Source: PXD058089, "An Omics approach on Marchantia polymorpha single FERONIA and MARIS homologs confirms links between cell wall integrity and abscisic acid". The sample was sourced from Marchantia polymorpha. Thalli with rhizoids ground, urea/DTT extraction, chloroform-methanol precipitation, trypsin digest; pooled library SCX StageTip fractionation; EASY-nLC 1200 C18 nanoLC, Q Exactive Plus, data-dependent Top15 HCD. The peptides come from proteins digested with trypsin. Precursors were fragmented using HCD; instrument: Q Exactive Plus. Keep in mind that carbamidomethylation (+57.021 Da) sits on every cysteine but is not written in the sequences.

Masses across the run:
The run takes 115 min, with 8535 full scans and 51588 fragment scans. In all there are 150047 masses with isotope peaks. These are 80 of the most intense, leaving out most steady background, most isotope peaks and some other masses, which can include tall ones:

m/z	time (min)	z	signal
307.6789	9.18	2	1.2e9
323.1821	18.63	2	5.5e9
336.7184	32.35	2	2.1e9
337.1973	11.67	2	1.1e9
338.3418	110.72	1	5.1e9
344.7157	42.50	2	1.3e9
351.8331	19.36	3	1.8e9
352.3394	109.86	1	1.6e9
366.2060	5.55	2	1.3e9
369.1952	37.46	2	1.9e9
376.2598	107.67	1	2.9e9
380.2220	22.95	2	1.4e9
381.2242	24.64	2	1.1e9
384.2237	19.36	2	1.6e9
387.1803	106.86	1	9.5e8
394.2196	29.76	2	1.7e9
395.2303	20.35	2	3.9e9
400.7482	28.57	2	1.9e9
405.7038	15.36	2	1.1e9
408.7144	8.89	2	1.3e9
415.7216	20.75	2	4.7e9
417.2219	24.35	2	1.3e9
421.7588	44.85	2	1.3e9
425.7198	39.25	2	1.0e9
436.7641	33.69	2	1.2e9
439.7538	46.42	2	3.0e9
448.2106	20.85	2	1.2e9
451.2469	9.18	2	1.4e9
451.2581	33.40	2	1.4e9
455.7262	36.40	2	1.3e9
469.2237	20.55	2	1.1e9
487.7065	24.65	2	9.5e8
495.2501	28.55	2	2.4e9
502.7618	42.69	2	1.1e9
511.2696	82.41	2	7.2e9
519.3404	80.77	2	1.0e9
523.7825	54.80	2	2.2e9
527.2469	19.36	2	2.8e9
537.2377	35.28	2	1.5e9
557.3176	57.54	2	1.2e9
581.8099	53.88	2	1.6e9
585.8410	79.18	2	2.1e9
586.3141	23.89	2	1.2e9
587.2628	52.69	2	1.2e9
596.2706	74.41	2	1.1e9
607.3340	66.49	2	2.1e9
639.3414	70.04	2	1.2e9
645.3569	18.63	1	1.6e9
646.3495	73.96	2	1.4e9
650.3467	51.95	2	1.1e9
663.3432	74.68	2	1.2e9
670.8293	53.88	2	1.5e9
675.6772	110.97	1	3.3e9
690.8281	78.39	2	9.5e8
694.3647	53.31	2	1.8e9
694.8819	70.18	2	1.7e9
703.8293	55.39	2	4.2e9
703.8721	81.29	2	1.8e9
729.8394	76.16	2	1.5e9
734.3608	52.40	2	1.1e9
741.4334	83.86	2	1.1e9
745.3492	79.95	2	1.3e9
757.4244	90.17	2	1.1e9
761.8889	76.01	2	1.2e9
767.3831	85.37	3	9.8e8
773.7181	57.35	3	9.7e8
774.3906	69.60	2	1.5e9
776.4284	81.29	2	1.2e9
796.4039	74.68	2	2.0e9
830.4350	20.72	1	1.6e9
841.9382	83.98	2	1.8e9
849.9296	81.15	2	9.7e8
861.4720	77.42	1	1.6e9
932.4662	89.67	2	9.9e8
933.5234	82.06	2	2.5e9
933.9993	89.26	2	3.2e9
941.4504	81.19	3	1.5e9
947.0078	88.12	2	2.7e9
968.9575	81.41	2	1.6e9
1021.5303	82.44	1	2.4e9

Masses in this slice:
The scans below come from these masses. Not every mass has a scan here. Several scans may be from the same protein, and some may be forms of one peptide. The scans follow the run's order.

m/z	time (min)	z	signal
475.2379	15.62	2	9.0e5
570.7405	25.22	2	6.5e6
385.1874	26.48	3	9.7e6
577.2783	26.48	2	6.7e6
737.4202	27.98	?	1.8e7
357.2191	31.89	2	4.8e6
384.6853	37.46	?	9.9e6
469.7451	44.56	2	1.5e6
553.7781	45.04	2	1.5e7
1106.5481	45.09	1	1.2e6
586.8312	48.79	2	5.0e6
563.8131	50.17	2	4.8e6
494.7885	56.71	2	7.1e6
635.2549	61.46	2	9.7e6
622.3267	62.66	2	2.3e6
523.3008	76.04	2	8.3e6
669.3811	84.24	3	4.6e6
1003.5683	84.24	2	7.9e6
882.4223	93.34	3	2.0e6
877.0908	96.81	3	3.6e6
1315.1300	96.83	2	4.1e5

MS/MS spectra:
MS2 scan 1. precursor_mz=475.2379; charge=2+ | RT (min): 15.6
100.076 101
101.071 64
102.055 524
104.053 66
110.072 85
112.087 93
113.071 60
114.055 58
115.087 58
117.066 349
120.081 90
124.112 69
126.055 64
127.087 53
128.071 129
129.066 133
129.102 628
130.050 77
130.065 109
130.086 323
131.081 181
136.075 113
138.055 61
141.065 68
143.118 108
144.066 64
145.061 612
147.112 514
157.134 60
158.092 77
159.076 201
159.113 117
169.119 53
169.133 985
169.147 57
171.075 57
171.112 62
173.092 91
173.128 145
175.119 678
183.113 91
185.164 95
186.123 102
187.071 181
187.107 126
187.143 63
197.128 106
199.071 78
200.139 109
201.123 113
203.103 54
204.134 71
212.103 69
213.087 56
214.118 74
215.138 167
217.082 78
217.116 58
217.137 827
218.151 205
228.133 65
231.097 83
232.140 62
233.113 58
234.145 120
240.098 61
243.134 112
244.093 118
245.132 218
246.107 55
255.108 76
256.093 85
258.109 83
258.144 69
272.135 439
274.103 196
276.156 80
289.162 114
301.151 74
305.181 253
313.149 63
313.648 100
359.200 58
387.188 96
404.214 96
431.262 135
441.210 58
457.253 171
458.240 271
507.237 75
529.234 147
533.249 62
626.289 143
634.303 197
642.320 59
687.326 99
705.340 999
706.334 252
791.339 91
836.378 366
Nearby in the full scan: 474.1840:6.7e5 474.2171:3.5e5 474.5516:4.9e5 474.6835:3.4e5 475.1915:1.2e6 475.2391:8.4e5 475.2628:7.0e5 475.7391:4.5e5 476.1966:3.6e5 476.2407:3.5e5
Fragment matches:
y1 +K	147.112
y2 +E	276.156
y3 +Q	404.214
y5 +TE	634.303
y6 +A	705.340
y7 +M	836.378
b2 +LM	245.132
y1-H2O	129.102
y1-NH3	130.086
y2-H2O	258.144
y3-NH3	387.188
y6-H2O	687.326
a2	217.137
imm(Q)	101.071
imm(E)	102.055
imm(M)	104.053
Candidate: LMATEQEK - very strong

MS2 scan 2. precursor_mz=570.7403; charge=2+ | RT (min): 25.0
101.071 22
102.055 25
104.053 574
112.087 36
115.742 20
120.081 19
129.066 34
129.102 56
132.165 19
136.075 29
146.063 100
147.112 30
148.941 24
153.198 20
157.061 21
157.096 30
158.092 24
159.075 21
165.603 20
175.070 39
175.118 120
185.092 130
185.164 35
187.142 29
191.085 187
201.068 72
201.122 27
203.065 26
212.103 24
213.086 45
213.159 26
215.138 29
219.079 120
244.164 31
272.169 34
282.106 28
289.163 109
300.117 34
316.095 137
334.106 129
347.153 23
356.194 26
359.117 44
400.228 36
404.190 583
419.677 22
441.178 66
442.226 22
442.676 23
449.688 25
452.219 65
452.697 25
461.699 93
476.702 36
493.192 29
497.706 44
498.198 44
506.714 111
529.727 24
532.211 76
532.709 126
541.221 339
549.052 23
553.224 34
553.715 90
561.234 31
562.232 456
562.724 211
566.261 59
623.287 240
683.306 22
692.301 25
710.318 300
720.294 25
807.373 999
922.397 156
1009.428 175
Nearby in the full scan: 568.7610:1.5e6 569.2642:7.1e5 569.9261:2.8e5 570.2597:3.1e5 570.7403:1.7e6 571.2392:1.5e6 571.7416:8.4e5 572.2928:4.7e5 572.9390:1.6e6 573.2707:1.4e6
Fragment matches:
y1 +R	175.118
y3 +GG	289.163
y4 +Y	452.219
y5 +N	566.261
y6 +G	623.287
y7 +S	710.318
y8 +P	807.373
y8++	404.190
y9 +D	922.397
y9++	461.699
y10 +S	1009.428
b2 +MS	219.079
b3 +D	334.106
y1-NH3	158.092
y7-H2O	692.301
y7-NH3++	347.153
y9-H2O++	452.697
b2-H2O	201.068
b3-H2O	316.095
a2	191.085
prec-NH3++	562.232
internal PS-CO	157.096
internal SD-CO	175.070
internal PS	185.092
internal SD	203.065
internal DP	213.086
internal SDP-H2O	282.106
internal SDP	300.117
imm(M)	104.053
imm(R-NH3)	112.087
imm(Y)	136.075
Candidate: MSDPSGNYGGR - very strong

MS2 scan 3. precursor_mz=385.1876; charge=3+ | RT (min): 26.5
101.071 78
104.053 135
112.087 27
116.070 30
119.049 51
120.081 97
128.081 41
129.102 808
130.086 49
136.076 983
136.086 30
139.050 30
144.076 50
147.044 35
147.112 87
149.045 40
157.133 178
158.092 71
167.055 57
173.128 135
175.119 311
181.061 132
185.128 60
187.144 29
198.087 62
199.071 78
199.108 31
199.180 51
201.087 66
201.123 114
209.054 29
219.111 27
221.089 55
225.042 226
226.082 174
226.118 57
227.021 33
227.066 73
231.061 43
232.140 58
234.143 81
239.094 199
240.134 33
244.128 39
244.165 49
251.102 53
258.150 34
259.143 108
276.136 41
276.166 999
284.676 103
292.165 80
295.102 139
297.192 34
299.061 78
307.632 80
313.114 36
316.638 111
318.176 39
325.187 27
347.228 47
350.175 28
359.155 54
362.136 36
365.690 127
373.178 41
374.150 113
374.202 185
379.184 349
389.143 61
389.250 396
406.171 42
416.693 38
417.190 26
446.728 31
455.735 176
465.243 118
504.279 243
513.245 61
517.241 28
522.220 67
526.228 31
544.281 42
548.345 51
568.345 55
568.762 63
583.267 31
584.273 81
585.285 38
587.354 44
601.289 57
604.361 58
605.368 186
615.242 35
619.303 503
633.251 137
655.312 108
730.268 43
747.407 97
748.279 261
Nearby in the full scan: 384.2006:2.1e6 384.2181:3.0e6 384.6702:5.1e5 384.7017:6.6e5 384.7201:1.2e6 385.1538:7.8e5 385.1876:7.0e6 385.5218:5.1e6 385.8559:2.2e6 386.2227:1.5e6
Fragment matches:
y1 +R	175.119
y2 +T	276.166
y3 +I	389.250
y4 +D	504.279
y5 +D	619.303
y6++ +K	374.202
y7++ +Y	455.735
y8++ +D	513.245
y1-NH3	158.092
y2-NH3	259.143
y4-NH3++	244.128
y5-H2O	601.289
y6-NH3++	365.690
y7-H2O++	446.728
b2-H2O	226.082
b2-NH3	227.066
b3-H2O	389.143
b4-H2O	517.241
b5-NH3	633.251
b5-H2O++	316.638
b6-NH3	748.279
b6-H2O++	374.150
a1	101.071
prec-H2O+++	379.184
internal DD	231.061
internal YK	292.165
internal KDD	359.155
internal DYKD	522.220
imm(R-NH3)	112.087
imm(Y)	136.076
Candidate: QDYKDDITR - very strong

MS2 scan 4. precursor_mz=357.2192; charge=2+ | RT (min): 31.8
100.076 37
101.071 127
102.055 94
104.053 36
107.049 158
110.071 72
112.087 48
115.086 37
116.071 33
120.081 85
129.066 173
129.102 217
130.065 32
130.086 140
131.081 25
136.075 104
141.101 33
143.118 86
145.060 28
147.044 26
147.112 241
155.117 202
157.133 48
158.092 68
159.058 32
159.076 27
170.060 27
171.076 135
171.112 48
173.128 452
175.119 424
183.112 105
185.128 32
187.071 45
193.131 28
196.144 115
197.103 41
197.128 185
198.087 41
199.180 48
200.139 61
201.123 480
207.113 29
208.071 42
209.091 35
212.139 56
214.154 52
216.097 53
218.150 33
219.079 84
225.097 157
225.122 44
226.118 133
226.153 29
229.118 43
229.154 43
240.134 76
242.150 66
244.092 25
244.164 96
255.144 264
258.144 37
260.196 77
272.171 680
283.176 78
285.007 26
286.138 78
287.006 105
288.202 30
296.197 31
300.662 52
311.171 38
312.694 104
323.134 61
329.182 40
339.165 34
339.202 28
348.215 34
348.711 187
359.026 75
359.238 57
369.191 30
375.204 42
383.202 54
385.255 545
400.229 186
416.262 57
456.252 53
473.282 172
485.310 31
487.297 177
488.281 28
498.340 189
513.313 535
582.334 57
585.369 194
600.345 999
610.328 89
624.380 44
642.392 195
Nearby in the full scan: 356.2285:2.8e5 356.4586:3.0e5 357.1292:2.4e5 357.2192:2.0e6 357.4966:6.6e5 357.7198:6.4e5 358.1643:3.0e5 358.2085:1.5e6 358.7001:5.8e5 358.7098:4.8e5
Fragment matches:
y1 +R	175.119
y2 +P	272.171
y3 +I	385.255
y4 +I	498.340
y5 +S	585.369
y6 +G	642.392
b2 +AG	129.066
b3 +S	216.097
b4 +I	329.182
y1-NH3	158.092
y2-NH3	255.144
y6-H2O	624.380
y6-H2O++	312.694
b3-H2O	198.087
b4-H2O	311.171
a2	101.071
prec-H2O++	348.215
internal GSI-H2O	240.134
internal GSI	258.144
imm(R-NH3)	112.087
Candidate: AGSIIPR - very strong

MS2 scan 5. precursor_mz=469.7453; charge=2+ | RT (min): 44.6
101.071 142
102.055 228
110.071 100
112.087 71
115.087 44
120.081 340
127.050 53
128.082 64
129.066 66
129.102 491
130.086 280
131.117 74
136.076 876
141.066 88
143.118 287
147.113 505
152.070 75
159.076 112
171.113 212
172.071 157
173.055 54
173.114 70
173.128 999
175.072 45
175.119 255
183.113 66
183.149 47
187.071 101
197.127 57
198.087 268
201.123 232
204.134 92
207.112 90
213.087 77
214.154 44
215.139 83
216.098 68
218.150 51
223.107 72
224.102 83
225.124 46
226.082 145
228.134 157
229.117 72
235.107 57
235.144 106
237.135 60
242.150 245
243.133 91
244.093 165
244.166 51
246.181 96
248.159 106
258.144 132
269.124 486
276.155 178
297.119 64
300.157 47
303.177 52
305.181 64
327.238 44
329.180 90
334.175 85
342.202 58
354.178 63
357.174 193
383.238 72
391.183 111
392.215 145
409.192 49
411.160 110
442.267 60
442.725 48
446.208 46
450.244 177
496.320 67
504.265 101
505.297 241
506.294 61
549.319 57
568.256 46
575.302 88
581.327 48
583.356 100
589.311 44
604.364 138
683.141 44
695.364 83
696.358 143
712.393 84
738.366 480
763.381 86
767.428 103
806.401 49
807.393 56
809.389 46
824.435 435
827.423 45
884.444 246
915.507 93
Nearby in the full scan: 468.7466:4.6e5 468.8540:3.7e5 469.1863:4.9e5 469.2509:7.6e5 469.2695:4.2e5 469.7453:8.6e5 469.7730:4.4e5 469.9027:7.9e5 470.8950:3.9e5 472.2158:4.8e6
Fragment matches:
y1 +K	147.113
y2 +E	276.155
y3 +D	391.183
y4 +L	504.265
y5 +A	575.302
y6 +Y	738.366
b2 +SI	201.123
y1-H2O	129.102
y1-NH3	130.086
y2-H2O	258.144
b2-H2O	183.113
a2	173.128
internal ALD	300.157
imm(E)	102.055
imm(Y)	136.076
Candidate: SIYALDEK - very strong

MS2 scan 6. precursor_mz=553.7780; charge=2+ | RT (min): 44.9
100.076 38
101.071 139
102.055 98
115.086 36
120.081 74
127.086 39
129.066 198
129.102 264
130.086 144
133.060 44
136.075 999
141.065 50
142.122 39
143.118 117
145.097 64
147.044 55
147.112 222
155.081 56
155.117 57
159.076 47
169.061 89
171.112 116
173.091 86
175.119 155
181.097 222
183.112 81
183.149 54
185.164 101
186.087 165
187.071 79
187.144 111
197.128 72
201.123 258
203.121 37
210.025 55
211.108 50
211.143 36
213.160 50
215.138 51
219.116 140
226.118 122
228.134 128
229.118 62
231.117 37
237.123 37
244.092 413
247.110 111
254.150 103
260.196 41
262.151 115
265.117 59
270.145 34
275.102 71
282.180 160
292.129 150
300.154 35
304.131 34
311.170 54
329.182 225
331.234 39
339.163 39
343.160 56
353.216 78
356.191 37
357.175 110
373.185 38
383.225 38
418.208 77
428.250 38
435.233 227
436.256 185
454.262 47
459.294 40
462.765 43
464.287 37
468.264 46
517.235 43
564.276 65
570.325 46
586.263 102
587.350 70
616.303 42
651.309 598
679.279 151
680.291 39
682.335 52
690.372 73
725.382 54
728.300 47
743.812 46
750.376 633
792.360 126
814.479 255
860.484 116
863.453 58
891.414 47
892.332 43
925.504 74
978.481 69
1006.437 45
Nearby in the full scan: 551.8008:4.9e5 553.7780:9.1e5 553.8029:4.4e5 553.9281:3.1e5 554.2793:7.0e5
Fragment matches:
y1 +R	175.119
y3 +PY	435.233
y4 +E	564.276
y5 +S	651.309
y6 +V	750.376
y7 +I	863.453
y8 +D	978.481
b2 +GA	129.066
b3 +D	244.092
b4 +I	357.175
y3-NH3	418.208
b4-H2O	339.163
a2	101.071
a4	329.182
internal ADI	300.154
imm(E)	102.055
imm(Y)	136.075
Candidate: GADIVSEPYR - very strong
Likely interfering peptide: YQNLQQALK, charge 2, m/z 553.31; its peaks: y1 147.112, y2 260.196, b2 292.129, y3 331.234, y4 459.294, y5 587.350, y7 814.479

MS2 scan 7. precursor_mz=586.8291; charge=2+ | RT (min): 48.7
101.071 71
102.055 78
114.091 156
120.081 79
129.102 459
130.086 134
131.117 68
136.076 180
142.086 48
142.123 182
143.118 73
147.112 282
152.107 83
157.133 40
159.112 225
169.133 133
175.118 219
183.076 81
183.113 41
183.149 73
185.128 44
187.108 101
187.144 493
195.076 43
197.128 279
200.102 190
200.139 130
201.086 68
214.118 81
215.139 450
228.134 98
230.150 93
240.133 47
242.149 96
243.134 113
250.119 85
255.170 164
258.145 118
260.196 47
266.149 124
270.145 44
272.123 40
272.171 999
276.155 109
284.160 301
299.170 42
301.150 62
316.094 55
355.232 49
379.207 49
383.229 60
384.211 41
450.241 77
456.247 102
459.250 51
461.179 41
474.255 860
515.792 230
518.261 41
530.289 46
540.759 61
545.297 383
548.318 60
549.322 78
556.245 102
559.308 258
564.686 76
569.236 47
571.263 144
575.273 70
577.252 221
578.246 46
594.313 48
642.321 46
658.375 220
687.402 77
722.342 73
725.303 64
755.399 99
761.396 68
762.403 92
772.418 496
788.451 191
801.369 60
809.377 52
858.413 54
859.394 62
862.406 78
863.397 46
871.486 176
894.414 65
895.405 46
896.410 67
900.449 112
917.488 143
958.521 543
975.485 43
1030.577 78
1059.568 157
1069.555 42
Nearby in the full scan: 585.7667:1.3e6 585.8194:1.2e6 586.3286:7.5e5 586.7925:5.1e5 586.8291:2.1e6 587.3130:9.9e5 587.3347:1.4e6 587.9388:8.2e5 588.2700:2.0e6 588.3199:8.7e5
Fragment matches:
y1 +K	147.112
y2 +E	276.155
y4 +PT	474.255
y5 +A	545.297
y6 +L	658.375
y7 +N	772.418
y8 +V	871.486
y9 +S	958.521
y10 +T	1059.568
y10++	530.289
b2 +LT	215.139
y1-H2O	129.102
y1-NH3	130.086
y2-H2O	258.145
y4-H2O	456.247
y7-NH3	755.399
b2-H2O	197.128
b3-H2O	284.160
b4-H2O	383.229
a2	187.144
internal APT	270.145
internal NLA	299.170
internal SVN	301.150
imm(E)	102.055
Candidate: LTSVNLAPTEK - very strong

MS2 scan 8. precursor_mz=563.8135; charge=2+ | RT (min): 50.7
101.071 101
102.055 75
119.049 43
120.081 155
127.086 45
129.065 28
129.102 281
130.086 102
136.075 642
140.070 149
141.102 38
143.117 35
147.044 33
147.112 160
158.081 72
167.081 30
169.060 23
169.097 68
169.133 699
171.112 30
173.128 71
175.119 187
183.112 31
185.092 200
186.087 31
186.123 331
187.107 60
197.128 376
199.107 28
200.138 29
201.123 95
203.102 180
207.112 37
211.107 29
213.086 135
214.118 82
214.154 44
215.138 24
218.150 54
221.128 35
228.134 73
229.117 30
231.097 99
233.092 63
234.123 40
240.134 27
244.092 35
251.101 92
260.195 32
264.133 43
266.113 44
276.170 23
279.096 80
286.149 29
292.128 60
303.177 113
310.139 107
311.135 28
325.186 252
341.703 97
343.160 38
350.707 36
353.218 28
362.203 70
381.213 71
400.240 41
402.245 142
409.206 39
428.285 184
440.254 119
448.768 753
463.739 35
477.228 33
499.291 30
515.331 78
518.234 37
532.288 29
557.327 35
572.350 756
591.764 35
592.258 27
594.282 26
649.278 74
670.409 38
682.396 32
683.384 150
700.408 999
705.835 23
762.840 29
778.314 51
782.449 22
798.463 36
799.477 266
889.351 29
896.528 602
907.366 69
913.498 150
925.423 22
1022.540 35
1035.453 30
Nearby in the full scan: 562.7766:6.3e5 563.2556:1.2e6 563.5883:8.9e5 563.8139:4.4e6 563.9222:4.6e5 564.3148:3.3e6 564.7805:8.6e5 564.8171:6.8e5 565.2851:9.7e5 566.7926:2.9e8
Fragment matches:
y1 +R	175.119
y2 +Q	303.177
y3 +V	402.245
y4 +L	515.331
y5 +G	572.350
y6 +Q	700.408
y6++	350.707
y7 +V	799.477
y7++	400.240
y8 +P	896.528
y8++	448.768
y9++ +T	499.291
b2 +ET	231.097
y2-NH3	286.149
y6-NH3	683.384
y7-NH3	782.449
y8-NH3++	440.254
b2-H2O	213.086
b3-H2O	310.139
b4-H2O	409.206
b6-H2O	594.282
a1	102.055
a2	203.102
internal GL-CO	143.117
internal PV-CO	169.133
internal GL	171.112
internal QG	186.087
internal PV	197.128
internal TP	199.107
internal VQ-CO	200.138
internal VQ	228.134
internal PVQ	325.186
imm(Q)	101.071
Candidate: ETPVQGLVQR - very strong

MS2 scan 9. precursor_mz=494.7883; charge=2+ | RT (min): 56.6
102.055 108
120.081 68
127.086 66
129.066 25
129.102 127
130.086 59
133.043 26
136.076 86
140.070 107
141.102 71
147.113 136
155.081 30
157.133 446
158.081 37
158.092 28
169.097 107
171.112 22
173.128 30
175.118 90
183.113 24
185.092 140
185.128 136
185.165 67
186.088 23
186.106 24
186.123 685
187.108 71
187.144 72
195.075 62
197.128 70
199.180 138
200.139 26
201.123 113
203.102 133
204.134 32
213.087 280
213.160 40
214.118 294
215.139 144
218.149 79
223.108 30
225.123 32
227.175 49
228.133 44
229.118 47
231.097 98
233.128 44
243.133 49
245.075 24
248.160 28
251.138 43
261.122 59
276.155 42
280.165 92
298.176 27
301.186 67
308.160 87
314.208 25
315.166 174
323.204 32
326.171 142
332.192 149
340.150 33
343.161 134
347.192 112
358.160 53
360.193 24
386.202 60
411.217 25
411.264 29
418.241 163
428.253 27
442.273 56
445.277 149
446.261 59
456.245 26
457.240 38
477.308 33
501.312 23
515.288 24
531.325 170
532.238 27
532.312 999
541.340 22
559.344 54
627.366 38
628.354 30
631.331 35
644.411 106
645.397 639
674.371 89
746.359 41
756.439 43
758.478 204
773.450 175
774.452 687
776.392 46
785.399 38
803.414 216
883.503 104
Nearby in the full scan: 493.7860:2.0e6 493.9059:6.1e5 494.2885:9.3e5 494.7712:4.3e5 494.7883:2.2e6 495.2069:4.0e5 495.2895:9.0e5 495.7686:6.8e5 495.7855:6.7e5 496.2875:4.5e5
Fragment matches:
y1 +K	147.113
y2 +A	218.149
y3 +N	332.192
y4 +L	445.277
y5 +S	532.312
y6 +I	645.397
y6++	323.204
y7 +L	758.478
b2 +ET	231.097
y1-H2O	129.102
y1-NH3	130.086
y2-H2O	200.139
y2-NH3	201.123
y3-NH3	315.166
y4-NH3	428.253
y5-NH3	515.288
b2-H2O	213.087
b3-H2O	326.171
a1	102.055
a2	203.102
internal LIS	314.208
internal SLNA	386.202
Candidate: ETLISLNAK - very strong

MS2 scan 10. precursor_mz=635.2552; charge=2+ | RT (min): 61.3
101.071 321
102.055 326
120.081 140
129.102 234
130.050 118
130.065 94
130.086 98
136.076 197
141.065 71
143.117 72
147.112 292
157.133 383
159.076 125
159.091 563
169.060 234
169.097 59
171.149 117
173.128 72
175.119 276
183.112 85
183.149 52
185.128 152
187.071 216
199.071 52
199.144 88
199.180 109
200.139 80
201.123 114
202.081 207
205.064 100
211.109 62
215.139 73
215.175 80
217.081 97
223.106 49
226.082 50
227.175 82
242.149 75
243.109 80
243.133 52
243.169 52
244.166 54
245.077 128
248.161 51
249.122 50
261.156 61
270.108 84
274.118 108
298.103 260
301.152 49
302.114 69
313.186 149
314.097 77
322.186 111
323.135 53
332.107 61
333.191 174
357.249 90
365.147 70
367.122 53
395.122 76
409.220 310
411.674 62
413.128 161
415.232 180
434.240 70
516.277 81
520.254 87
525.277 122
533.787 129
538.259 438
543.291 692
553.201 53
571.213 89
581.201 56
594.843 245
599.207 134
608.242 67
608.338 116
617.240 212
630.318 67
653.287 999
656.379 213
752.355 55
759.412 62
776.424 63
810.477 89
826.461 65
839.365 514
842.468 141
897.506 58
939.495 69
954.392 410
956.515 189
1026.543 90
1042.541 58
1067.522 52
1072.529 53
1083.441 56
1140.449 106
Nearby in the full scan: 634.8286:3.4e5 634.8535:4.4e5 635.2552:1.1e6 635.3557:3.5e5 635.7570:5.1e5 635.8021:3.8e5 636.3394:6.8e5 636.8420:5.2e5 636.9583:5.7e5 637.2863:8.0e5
Fragment matches:
y1 +R	175.119
y2 +F	322.186
y3 +S	409.220
y4 +E	538.259
y5 +D	653.287
y6 +W	839.365
y7 +D	954.392
y8 +E	1083.441
y9 +G	1140.449
b2 +EG	187.071
y4-H2O	520.254
y6-NH3++	411.674
b2-H2O	169.060
b3-H2O	298.103
b4-H2O	413.128
b5-H2O	599.207
a1	102.055
a2	159.076
internal DES-H2O	314.097
internal DES	332.107
imm(F)	120.081
imm(W)	159.091
Candidate: EGEDWDESFR - very strong

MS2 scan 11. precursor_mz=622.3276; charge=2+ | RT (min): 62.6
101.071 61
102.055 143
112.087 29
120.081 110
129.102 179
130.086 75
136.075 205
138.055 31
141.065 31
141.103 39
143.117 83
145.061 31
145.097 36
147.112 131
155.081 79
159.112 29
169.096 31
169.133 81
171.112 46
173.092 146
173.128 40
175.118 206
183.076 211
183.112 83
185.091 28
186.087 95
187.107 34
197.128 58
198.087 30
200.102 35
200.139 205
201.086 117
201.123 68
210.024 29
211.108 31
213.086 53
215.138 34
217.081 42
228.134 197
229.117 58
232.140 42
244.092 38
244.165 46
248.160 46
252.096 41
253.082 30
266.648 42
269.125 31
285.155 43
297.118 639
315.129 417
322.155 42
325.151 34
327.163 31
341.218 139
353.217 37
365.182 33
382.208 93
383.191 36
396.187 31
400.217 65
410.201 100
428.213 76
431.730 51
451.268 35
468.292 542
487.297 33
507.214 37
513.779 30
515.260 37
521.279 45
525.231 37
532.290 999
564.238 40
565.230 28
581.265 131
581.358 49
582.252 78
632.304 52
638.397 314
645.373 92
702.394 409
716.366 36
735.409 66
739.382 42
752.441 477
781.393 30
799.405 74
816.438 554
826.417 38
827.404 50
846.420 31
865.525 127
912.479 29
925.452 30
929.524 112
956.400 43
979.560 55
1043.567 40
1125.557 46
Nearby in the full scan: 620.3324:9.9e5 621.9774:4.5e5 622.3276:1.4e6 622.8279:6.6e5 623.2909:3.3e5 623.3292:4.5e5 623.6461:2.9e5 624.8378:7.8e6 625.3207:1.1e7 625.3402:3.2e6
Fragment matches:
y1 +R	175.118
y2 +M[Oxidation]	322.155
y4 +PL	532.290
y5 +L	645.373
y6 +G	702.394
y7 +N	816.438
y8 +L	929.524
y9 +N	1043.567
b2 +EA	201.086
b3 +N	315.129
b4 +L	428.213
y4-CH4SO	468.292
y4-NH3	515.260
y6-CH4SO	638.397
y7-CH4SO	752.441
y7-NH3	799.405
y8-CH4SO	865.525
y9-CH4SO	979.560
b2-H2O	183.076
b3-H2O	297.118
b4-H2O	410.201
b5-NH3	525.231
b6-H2O	581.265
b6-NH3	582.252
a1	102.055
a2	173.092
a4	400.217
internal GL-CO	143.117
internal GL	171.112
internal AN	186.087
internal NL-CO	200.139
internal NL	228.134
internal LNG	285.155
internal NGLP	382.208
imm(R-NH3)	112.087
Candidate: EANLNGLPLM[Oxidation]R - very strong

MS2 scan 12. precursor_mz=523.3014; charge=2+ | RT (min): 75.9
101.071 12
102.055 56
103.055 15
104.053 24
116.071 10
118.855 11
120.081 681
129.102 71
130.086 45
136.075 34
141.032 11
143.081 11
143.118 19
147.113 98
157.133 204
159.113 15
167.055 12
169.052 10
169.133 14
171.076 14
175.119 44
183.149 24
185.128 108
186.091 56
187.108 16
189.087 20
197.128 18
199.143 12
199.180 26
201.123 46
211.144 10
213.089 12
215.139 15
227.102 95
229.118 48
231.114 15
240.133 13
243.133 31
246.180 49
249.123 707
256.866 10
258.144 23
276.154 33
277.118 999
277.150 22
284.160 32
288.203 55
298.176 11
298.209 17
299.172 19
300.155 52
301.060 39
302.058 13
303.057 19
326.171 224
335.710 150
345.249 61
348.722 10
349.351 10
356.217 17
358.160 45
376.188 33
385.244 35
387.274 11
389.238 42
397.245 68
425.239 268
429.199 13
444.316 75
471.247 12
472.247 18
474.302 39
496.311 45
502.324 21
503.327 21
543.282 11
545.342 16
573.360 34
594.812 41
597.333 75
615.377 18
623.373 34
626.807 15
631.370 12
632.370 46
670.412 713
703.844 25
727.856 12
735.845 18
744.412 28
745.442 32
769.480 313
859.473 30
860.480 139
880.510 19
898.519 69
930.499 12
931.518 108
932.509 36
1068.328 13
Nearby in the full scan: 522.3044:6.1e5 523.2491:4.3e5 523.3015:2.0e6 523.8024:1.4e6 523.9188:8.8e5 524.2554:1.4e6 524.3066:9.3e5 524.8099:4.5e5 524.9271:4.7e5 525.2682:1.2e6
Fragment matches:
y1 +K	147.113
y2 +V	246.180
y3 +V	345.249
y4 +V	444.316
y5 +E	573.360
y6 +P	670.412
y6++	335.710
y7 +V	769.480
y7++	385.244
y8 +E	898.519
b2 +FE	277.118
b3 +V	376.188
y1-H2O	129.102
y1-NH3	130.086
y8-H2O	880.510
a2	249.123
internal VP-CO	169.133
internal VP	197.128
internal VV	199.143
internal EV-CO	201.123
internal PE	227.102
internal EV	229.118
internal VVV	298.209
internal EVP	326.171
internal VPEV	425.239
imm(E)	102.055
imm(F)	120.081
Candidate: FEVPEVVVK - very strong
Likely interfering peptide: LPM[Oxidation]FGCTDSASVLR, charge 3, m/z 523.92; its peaks: y1 175.119, b2 211.144, y2 288.203, y3 387.274, y4 474.302, y5 545.342, y6 632.370

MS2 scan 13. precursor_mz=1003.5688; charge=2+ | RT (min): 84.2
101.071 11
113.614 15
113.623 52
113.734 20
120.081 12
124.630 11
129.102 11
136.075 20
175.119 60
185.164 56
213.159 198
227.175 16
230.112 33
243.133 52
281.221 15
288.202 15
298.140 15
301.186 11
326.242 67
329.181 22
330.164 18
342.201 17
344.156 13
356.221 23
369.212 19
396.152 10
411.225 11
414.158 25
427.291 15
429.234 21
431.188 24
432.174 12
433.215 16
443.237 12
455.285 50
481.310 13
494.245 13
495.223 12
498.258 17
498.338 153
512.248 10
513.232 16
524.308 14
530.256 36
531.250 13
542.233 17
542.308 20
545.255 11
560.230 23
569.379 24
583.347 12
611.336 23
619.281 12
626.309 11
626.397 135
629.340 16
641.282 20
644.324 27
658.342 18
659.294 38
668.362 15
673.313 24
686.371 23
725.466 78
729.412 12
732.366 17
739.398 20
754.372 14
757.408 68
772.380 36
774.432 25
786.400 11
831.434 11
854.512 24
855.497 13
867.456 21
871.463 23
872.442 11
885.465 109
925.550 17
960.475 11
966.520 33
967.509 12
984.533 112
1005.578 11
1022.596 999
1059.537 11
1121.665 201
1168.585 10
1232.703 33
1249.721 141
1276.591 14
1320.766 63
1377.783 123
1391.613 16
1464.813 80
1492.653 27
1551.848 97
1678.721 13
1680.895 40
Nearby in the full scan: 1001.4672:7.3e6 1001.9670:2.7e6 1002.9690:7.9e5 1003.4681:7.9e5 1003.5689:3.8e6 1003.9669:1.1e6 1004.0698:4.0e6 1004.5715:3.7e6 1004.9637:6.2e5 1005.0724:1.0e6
Fragment matches:
y1 +R	175.119
y2 +L	288.202
y4 +PL	498.338
y5 +A	569.379
y6 +G	626.397
y7 +V	725.466
y8 +E	854.512
y9 +A	925.550
y10 +P	1022.596
y11 +V	1121.665
y12 +Q	1249.721
y13 +A	1320.766
y14 +G	1377.783
y15 +S	1464.813
y16 +S	1551.848
y17 +E	1680.895
b2 +VL	213.159
b3 +I	326.242
b4 +E	455.285
b7 +SSG	686.371
b8 +A	757.408
b9 +Q	885.465
b10 +V	984.533
y4-NH3	481.310
y10-NH3	1005.578
y12-NH3	1232.703
b5-H2O	524.308
b6-H2O	611.336
b7-H2O	668.362
b8-H2O	739.398
b9-H2O	867.456
b10-H2O	966.520
b10-NH3	967.509
a2	185.164
a4	427.291
a8	729.412
internal LI	227.175
internal IE	243.133
internal PAE	298.140
internal IES	330.164
internal SGAQ	344.156
imm(Q)	101.071
Candidate: VLIESSGAQVPAEVGAPLLR - very strong

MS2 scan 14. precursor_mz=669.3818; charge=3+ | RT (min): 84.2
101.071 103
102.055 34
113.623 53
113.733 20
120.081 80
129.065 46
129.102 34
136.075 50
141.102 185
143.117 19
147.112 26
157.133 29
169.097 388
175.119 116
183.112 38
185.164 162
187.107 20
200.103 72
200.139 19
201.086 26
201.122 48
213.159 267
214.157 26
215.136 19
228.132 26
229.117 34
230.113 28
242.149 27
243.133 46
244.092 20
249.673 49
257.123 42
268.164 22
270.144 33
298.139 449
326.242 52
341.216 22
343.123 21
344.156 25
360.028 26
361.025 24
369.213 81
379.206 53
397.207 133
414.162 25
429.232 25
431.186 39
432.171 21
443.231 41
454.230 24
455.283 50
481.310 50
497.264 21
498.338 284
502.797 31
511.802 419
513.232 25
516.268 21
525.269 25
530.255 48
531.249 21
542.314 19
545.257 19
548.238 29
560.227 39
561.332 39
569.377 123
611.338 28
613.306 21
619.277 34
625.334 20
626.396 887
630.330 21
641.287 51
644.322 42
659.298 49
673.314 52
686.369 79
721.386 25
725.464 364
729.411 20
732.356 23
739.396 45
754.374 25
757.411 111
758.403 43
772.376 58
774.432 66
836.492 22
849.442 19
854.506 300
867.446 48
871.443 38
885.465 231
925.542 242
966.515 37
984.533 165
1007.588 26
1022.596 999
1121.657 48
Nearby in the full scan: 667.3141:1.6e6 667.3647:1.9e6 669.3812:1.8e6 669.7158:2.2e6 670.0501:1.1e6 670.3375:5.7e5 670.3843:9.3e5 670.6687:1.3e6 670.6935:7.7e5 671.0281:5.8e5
The same neutral mass as scan 13, at another charge and at about the same time. The peaks in common include that scan's y4, y5, y6, y7, y8, y9, y10 and y11.
Fragment matches:
y1 +R	175.119
y4 +PLL	498.338
y4++	249.673
y5 +A	569.377
y6 +G	626.396
y7 +V	725.464
y8 +E	854.506
y9 +A	925.542
y10 +P	1022.596
y10++	511.802
y11 +V	1121.657
y11++	561.332
b2 +VL	213.159
b3 +I	326.242
b4 +E	455.283
b5 +S	542.314
b7 +SG	686.369
b8 +A	757.411
b9 +Q	885.465
b10 +V	984.533
y4-NH3	481.310
y8-H2O	836.492
y10-H2O++	502.797
b6-H2O	611.338
b8-H2O	739.396
b9-H2O	867.446
b10-H2O	966.515
a2	185.164
a8	729.411
internal GA	129.065
internal PA-CO	141.102
internal PA	169.097
internal AQ	200.103
internal QV-CO	200.139
internal AE	201.086
internal EV-CO	201.122
internal IE-CO	215.136
internal QV	228.132
internal EV	229.117
internal IE	243.133
internal GAQ	257.123
internal VPA	268.164
internal PAE	298.139
internal SGAQ	344.156
internal VPAE	397.207
internal PAEVG	454.230
internal PAEVGA	525.269
imm(Q)	101.071
imm(E)	102.055
Candidate: VLIESSGAQVPAEVGAPLLR - very strong

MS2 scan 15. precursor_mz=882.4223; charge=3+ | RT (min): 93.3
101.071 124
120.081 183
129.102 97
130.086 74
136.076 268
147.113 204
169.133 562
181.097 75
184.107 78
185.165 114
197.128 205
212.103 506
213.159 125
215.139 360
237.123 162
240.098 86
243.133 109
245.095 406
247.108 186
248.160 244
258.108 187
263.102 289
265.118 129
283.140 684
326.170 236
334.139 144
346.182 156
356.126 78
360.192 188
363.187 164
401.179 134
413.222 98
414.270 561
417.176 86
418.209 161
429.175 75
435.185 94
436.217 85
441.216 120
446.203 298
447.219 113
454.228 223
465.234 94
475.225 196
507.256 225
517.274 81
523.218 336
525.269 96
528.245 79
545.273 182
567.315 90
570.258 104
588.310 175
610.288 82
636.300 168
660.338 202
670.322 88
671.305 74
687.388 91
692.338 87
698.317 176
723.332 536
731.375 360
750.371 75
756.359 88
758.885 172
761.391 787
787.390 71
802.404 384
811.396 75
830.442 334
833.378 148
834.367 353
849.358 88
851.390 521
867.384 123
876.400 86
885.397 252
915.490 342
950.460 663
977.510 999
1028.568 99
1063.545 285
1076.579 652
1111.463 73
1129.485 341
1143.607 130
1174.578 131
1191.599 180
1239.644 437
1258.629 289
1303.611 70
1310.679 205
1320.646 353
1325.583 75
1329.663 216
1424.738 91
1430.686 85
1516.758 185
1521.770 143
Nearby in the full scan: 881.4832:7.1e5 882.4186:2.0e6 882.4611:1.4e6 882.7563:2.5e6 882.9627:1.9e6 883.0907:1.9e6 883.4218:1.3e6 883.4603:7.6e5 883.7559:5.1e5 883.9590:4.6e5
Fragment matches:
y1 +K	147.113
y2 +T	248.160
y3 +D	363.187
y4 +C	523.218
y5 +L	636.300
y6 +S	723.332
y7 +Q	851.390
y8 +V	950.460
y9 +L	1063.545
y10 +Q	1191.599
y11 +E	1320.646
y13 +PV	1516.758
y13++	758.885
b2 +YT	265.118
b4 +LS	465.234
b6 +YQ	756.359
b7 +E	885.397
b9 +PM[Oxidation]	1129.485
y1-H2O	129.102
y1-NH3	130.086
y7-H2O	833.378
y7-NH3	834.367
y10-NH3	1174.578
y11-NH3	1303.611
y13-NH3++	750.371
b2-H2O	247.108
b3-H2O	360.192
b4-H2O	447.219
b5-H2O	610.288
b7-H2O	867.384
a2	237.123
internal PVE	326.170
internal PM[Oxidation]PV	441.216
internal PVEQ	454.228
internal PVEQL	567.315
internal PM[Oxidation]PVE	570.258
internal PM[Oxidation]PVEQ	698.317
imm(Q)	101.071
imm(Y)	136.076
Candidate: YTLSYQEPM[Oxidation]PVEQLVQSLCDTK - very strong
Likely interfering peptide: FDATADDLIDVIEGNR, charge 2, m/z 882.43; its peaks: b2 263.102, b3 334.139, y3 346.182, b4 435.185, y4 475.225, y5 588.310, y7 802.404, b8 849.358, y8 915.490, y9 1028.568, y11 1258.629, y12 1329.663

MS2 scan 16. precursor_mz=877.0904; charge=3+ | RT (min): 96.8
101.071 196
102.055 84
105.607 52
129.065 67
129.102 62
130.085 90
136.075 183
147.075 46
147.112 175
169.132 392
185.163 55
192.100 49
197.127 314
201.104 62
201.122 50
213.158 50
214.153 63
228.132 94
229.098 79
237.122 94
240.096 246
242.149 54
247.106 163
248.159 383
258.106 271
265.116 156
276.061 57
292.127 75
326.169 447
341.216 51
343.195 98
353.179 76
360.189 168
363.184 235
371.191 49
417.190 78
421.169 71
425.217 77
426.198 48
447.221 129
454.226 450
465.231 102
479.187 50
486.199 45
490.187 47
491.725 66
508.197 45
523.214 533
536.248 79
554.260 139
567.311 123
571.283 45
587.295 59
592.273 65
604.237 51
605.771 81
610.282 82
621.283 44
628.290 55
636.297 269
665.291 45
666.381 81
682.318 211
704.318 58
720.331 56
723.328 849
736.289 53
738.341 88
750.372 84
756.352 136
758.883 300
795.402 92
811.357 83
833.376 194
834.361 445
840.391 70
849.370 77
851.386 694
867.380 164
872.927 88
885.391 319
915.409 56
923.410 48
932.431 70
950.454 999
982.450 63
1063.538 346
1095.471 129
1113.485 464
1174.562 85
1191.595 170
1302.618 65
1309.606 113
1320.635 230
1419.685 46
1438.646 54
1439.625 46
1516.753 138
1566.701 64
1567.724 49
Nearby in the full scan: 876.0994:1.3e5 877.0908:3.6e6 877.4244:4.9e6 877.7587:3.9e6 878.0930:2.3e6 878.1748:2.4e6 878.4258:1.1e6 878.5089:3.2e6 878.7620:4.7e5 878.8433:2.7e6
Against scan 15, this peptide measures about 16.00 Da lighter. The peaks in common include scan 15's y6, y7, y8, y9, y10, y11, y13 and y13++. Moved by the same mass: scan 15's b9 to 1113.485.
Fragment matches:
y1 +K	147.112
y2 +T	248.159
y3 +D	363.184
y4 +C	523.214
y5 +L	636.297
y6 +S	723.328
y7 +Q	851.386
y7++	426.198
y8 +V	950.454
y9 +L	1063.538
y10 +Q	1191.595
y11 +E	1320.635
y13 +PV	1516.753
y13++	758.883
y15++ +PM	872.927
b2 +YT	265.116
b4 +LS	465.231
b5 +Y	628.290
b6 +Q	756.352
b7 +E	885.391
b8 +P	982.450
b9 +M	1113.485
b11 +PV	1309.606
b12 +E	1438.646
b13 +Q	1566.701
y1-H2O	129.102
y1-NH3	130.085
y7-H2O	833.376
y7-NH3	834.361
y7-H2O++	417.190
y10-NH3	1174.562
y10-H2O++	587.295
y11-H2O	1302.618
y13-NH3++	750.372
b2-H2O	247.106
b3-H2O	360.189
b4-H2O	447.221
b5-H2O	610.282
b6-H2O	738.341
b7-H2O	867.380
b9-H2O	1095.471
a2	237.122
internal PV-CO	169.132
internal LV-CO	185.163
internal PV	197.127
internal PM-CO	201.104
internal LS	201.122
internal LV	213.158
internal QL-CO	214.153
internal VQ	228.132
internal PM	229.098
internal QE-H2O	240.096
internal QL	242.149
internal QE	258.106
internal CD	276.061
internal YQ	292.127
internal PVE	326.169
internal QLV	341.216
internal EQL-H2O	353.179
internal EQL	371.191
internal YQE	421.169
internal PMPV	425.217
internal PVEQ	454.226
internal QEPM	486.199
internal SYQE	508.197
internal PMPVE	554.260
internal PVEQL	567.311
internal PVEQLV	666.381
internal PMPVEQ	682.318
imm(Q)	101.071
imm(E)	102.055
imm(Y)	136.075
Candidate: YTLSYQEPMPVEQLVQSLCDTK - very strong

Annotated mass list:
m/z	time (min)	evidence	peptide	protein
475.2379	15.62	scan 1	LMATEQEK	Uncharacterized protein (A0A176WEW8)
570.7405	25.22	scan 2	MSDPSGNYGGR	Proteasome subunit alpha type (A0A176VQG1)
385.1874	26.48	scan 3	QDYKDDITR	Proteasome subunit alpha type (A0A176VQG1)
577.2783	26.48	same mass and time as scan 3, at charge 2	QDYKDDITR	Proteasome subunit alpha type (A0A176VQG1)
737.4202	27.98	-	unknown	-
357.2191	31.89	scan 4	AGSIIPR	Probable glucan 1,3-alpha-glucosidase (A0A176WKH6)
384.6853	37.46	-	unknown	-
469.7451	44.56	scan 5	SIYALDEK	Uncharacterized protein (A0A176WEW8)
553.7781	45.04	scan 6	GADIVSEPYR	Probable glucan 1,3-alpha-glucosidase (A0A176WKH6)
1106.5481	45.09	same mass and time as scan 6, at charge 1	GADIVSEPYR	Probable glucan 1,3-alpha-glucosidase (A0A176WKH6)
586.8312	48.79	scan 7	LTSVNLAPTEK	Probable glucan 1,3-alpha-glucosidase (A0A176WKH6)
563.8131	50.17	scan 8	ETPVQGLVQR	Uncharacterized protein (A0A176WEW8)
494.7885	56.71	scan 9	ETLISLNAK	Probable glucan 1,3-alpha-glucosidase (A0A176WKH6)
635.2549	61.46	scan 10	EGEDWDESFR	Probable glucan 1,3-alpha-glucosidase (A0A176WKH6)
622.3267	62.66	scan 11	EANLNGLPLM[Oxidation]R	Probable glucan 1,3-alpha-glucosidase (A0A176WKH6)
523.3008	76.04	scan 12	FEVPEVVVK	Probable glucan 1,3-alpha-glucosidase (A0A176WKH6)
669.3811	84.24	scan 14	VLIESSGAQVPAEVGAPLLR	Probable glucan 1,3-alpha-glucosidase (A0A176WKH6)
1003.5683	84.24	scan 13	VLIESSGAQVPAEVGAPLLR	Probable glucan 1,3-alpha-glucosidase (A0A176WKH6)
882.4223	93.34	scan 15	YTLSYQEPM[Oxidation]PVEQLVQSLCDTK	Proteasome subunit alpha type (A0A176VQG1)
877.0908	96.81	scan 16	YTLSYQEPMPVEQLVQSLCDTK	Proteasome subunit alpha type (A0A176VQG1)
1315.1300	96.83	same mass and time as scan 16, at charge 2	YTLSYQEPMPVEQLVQSLCDTK	Proteasome subunit alpha type (A0A176VQG1)

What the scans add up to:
- Scans 1, 5 and 8: 3 peptides of Uncharacterized protein (AXG93_3384s1030, A0A176WEW8). These scans cover residues 290-299, 957-964 and 1221-1228 of its 1279 residues.
- Scans 2, 3, 15 and 16: 3 peptides of Proteasome subunit alpha type (AXG93_3163s1050, A0A176VQG1). These scans cover residues 97-118, 149-159 and 177-185 of its 250 residues.
- Scans 4, 6, 7, 9, 10, 11, 12, 13 and 14: 8 peptides of Probable glucan 1,3-alpha-glucosidase (AXG93_2139s1020, A0A176WKH6). These scans cover residues 153-161, 205-213, 226-235, 277-286, 713-723, 801-807, 866-876 and 905-924 of its 951 residues.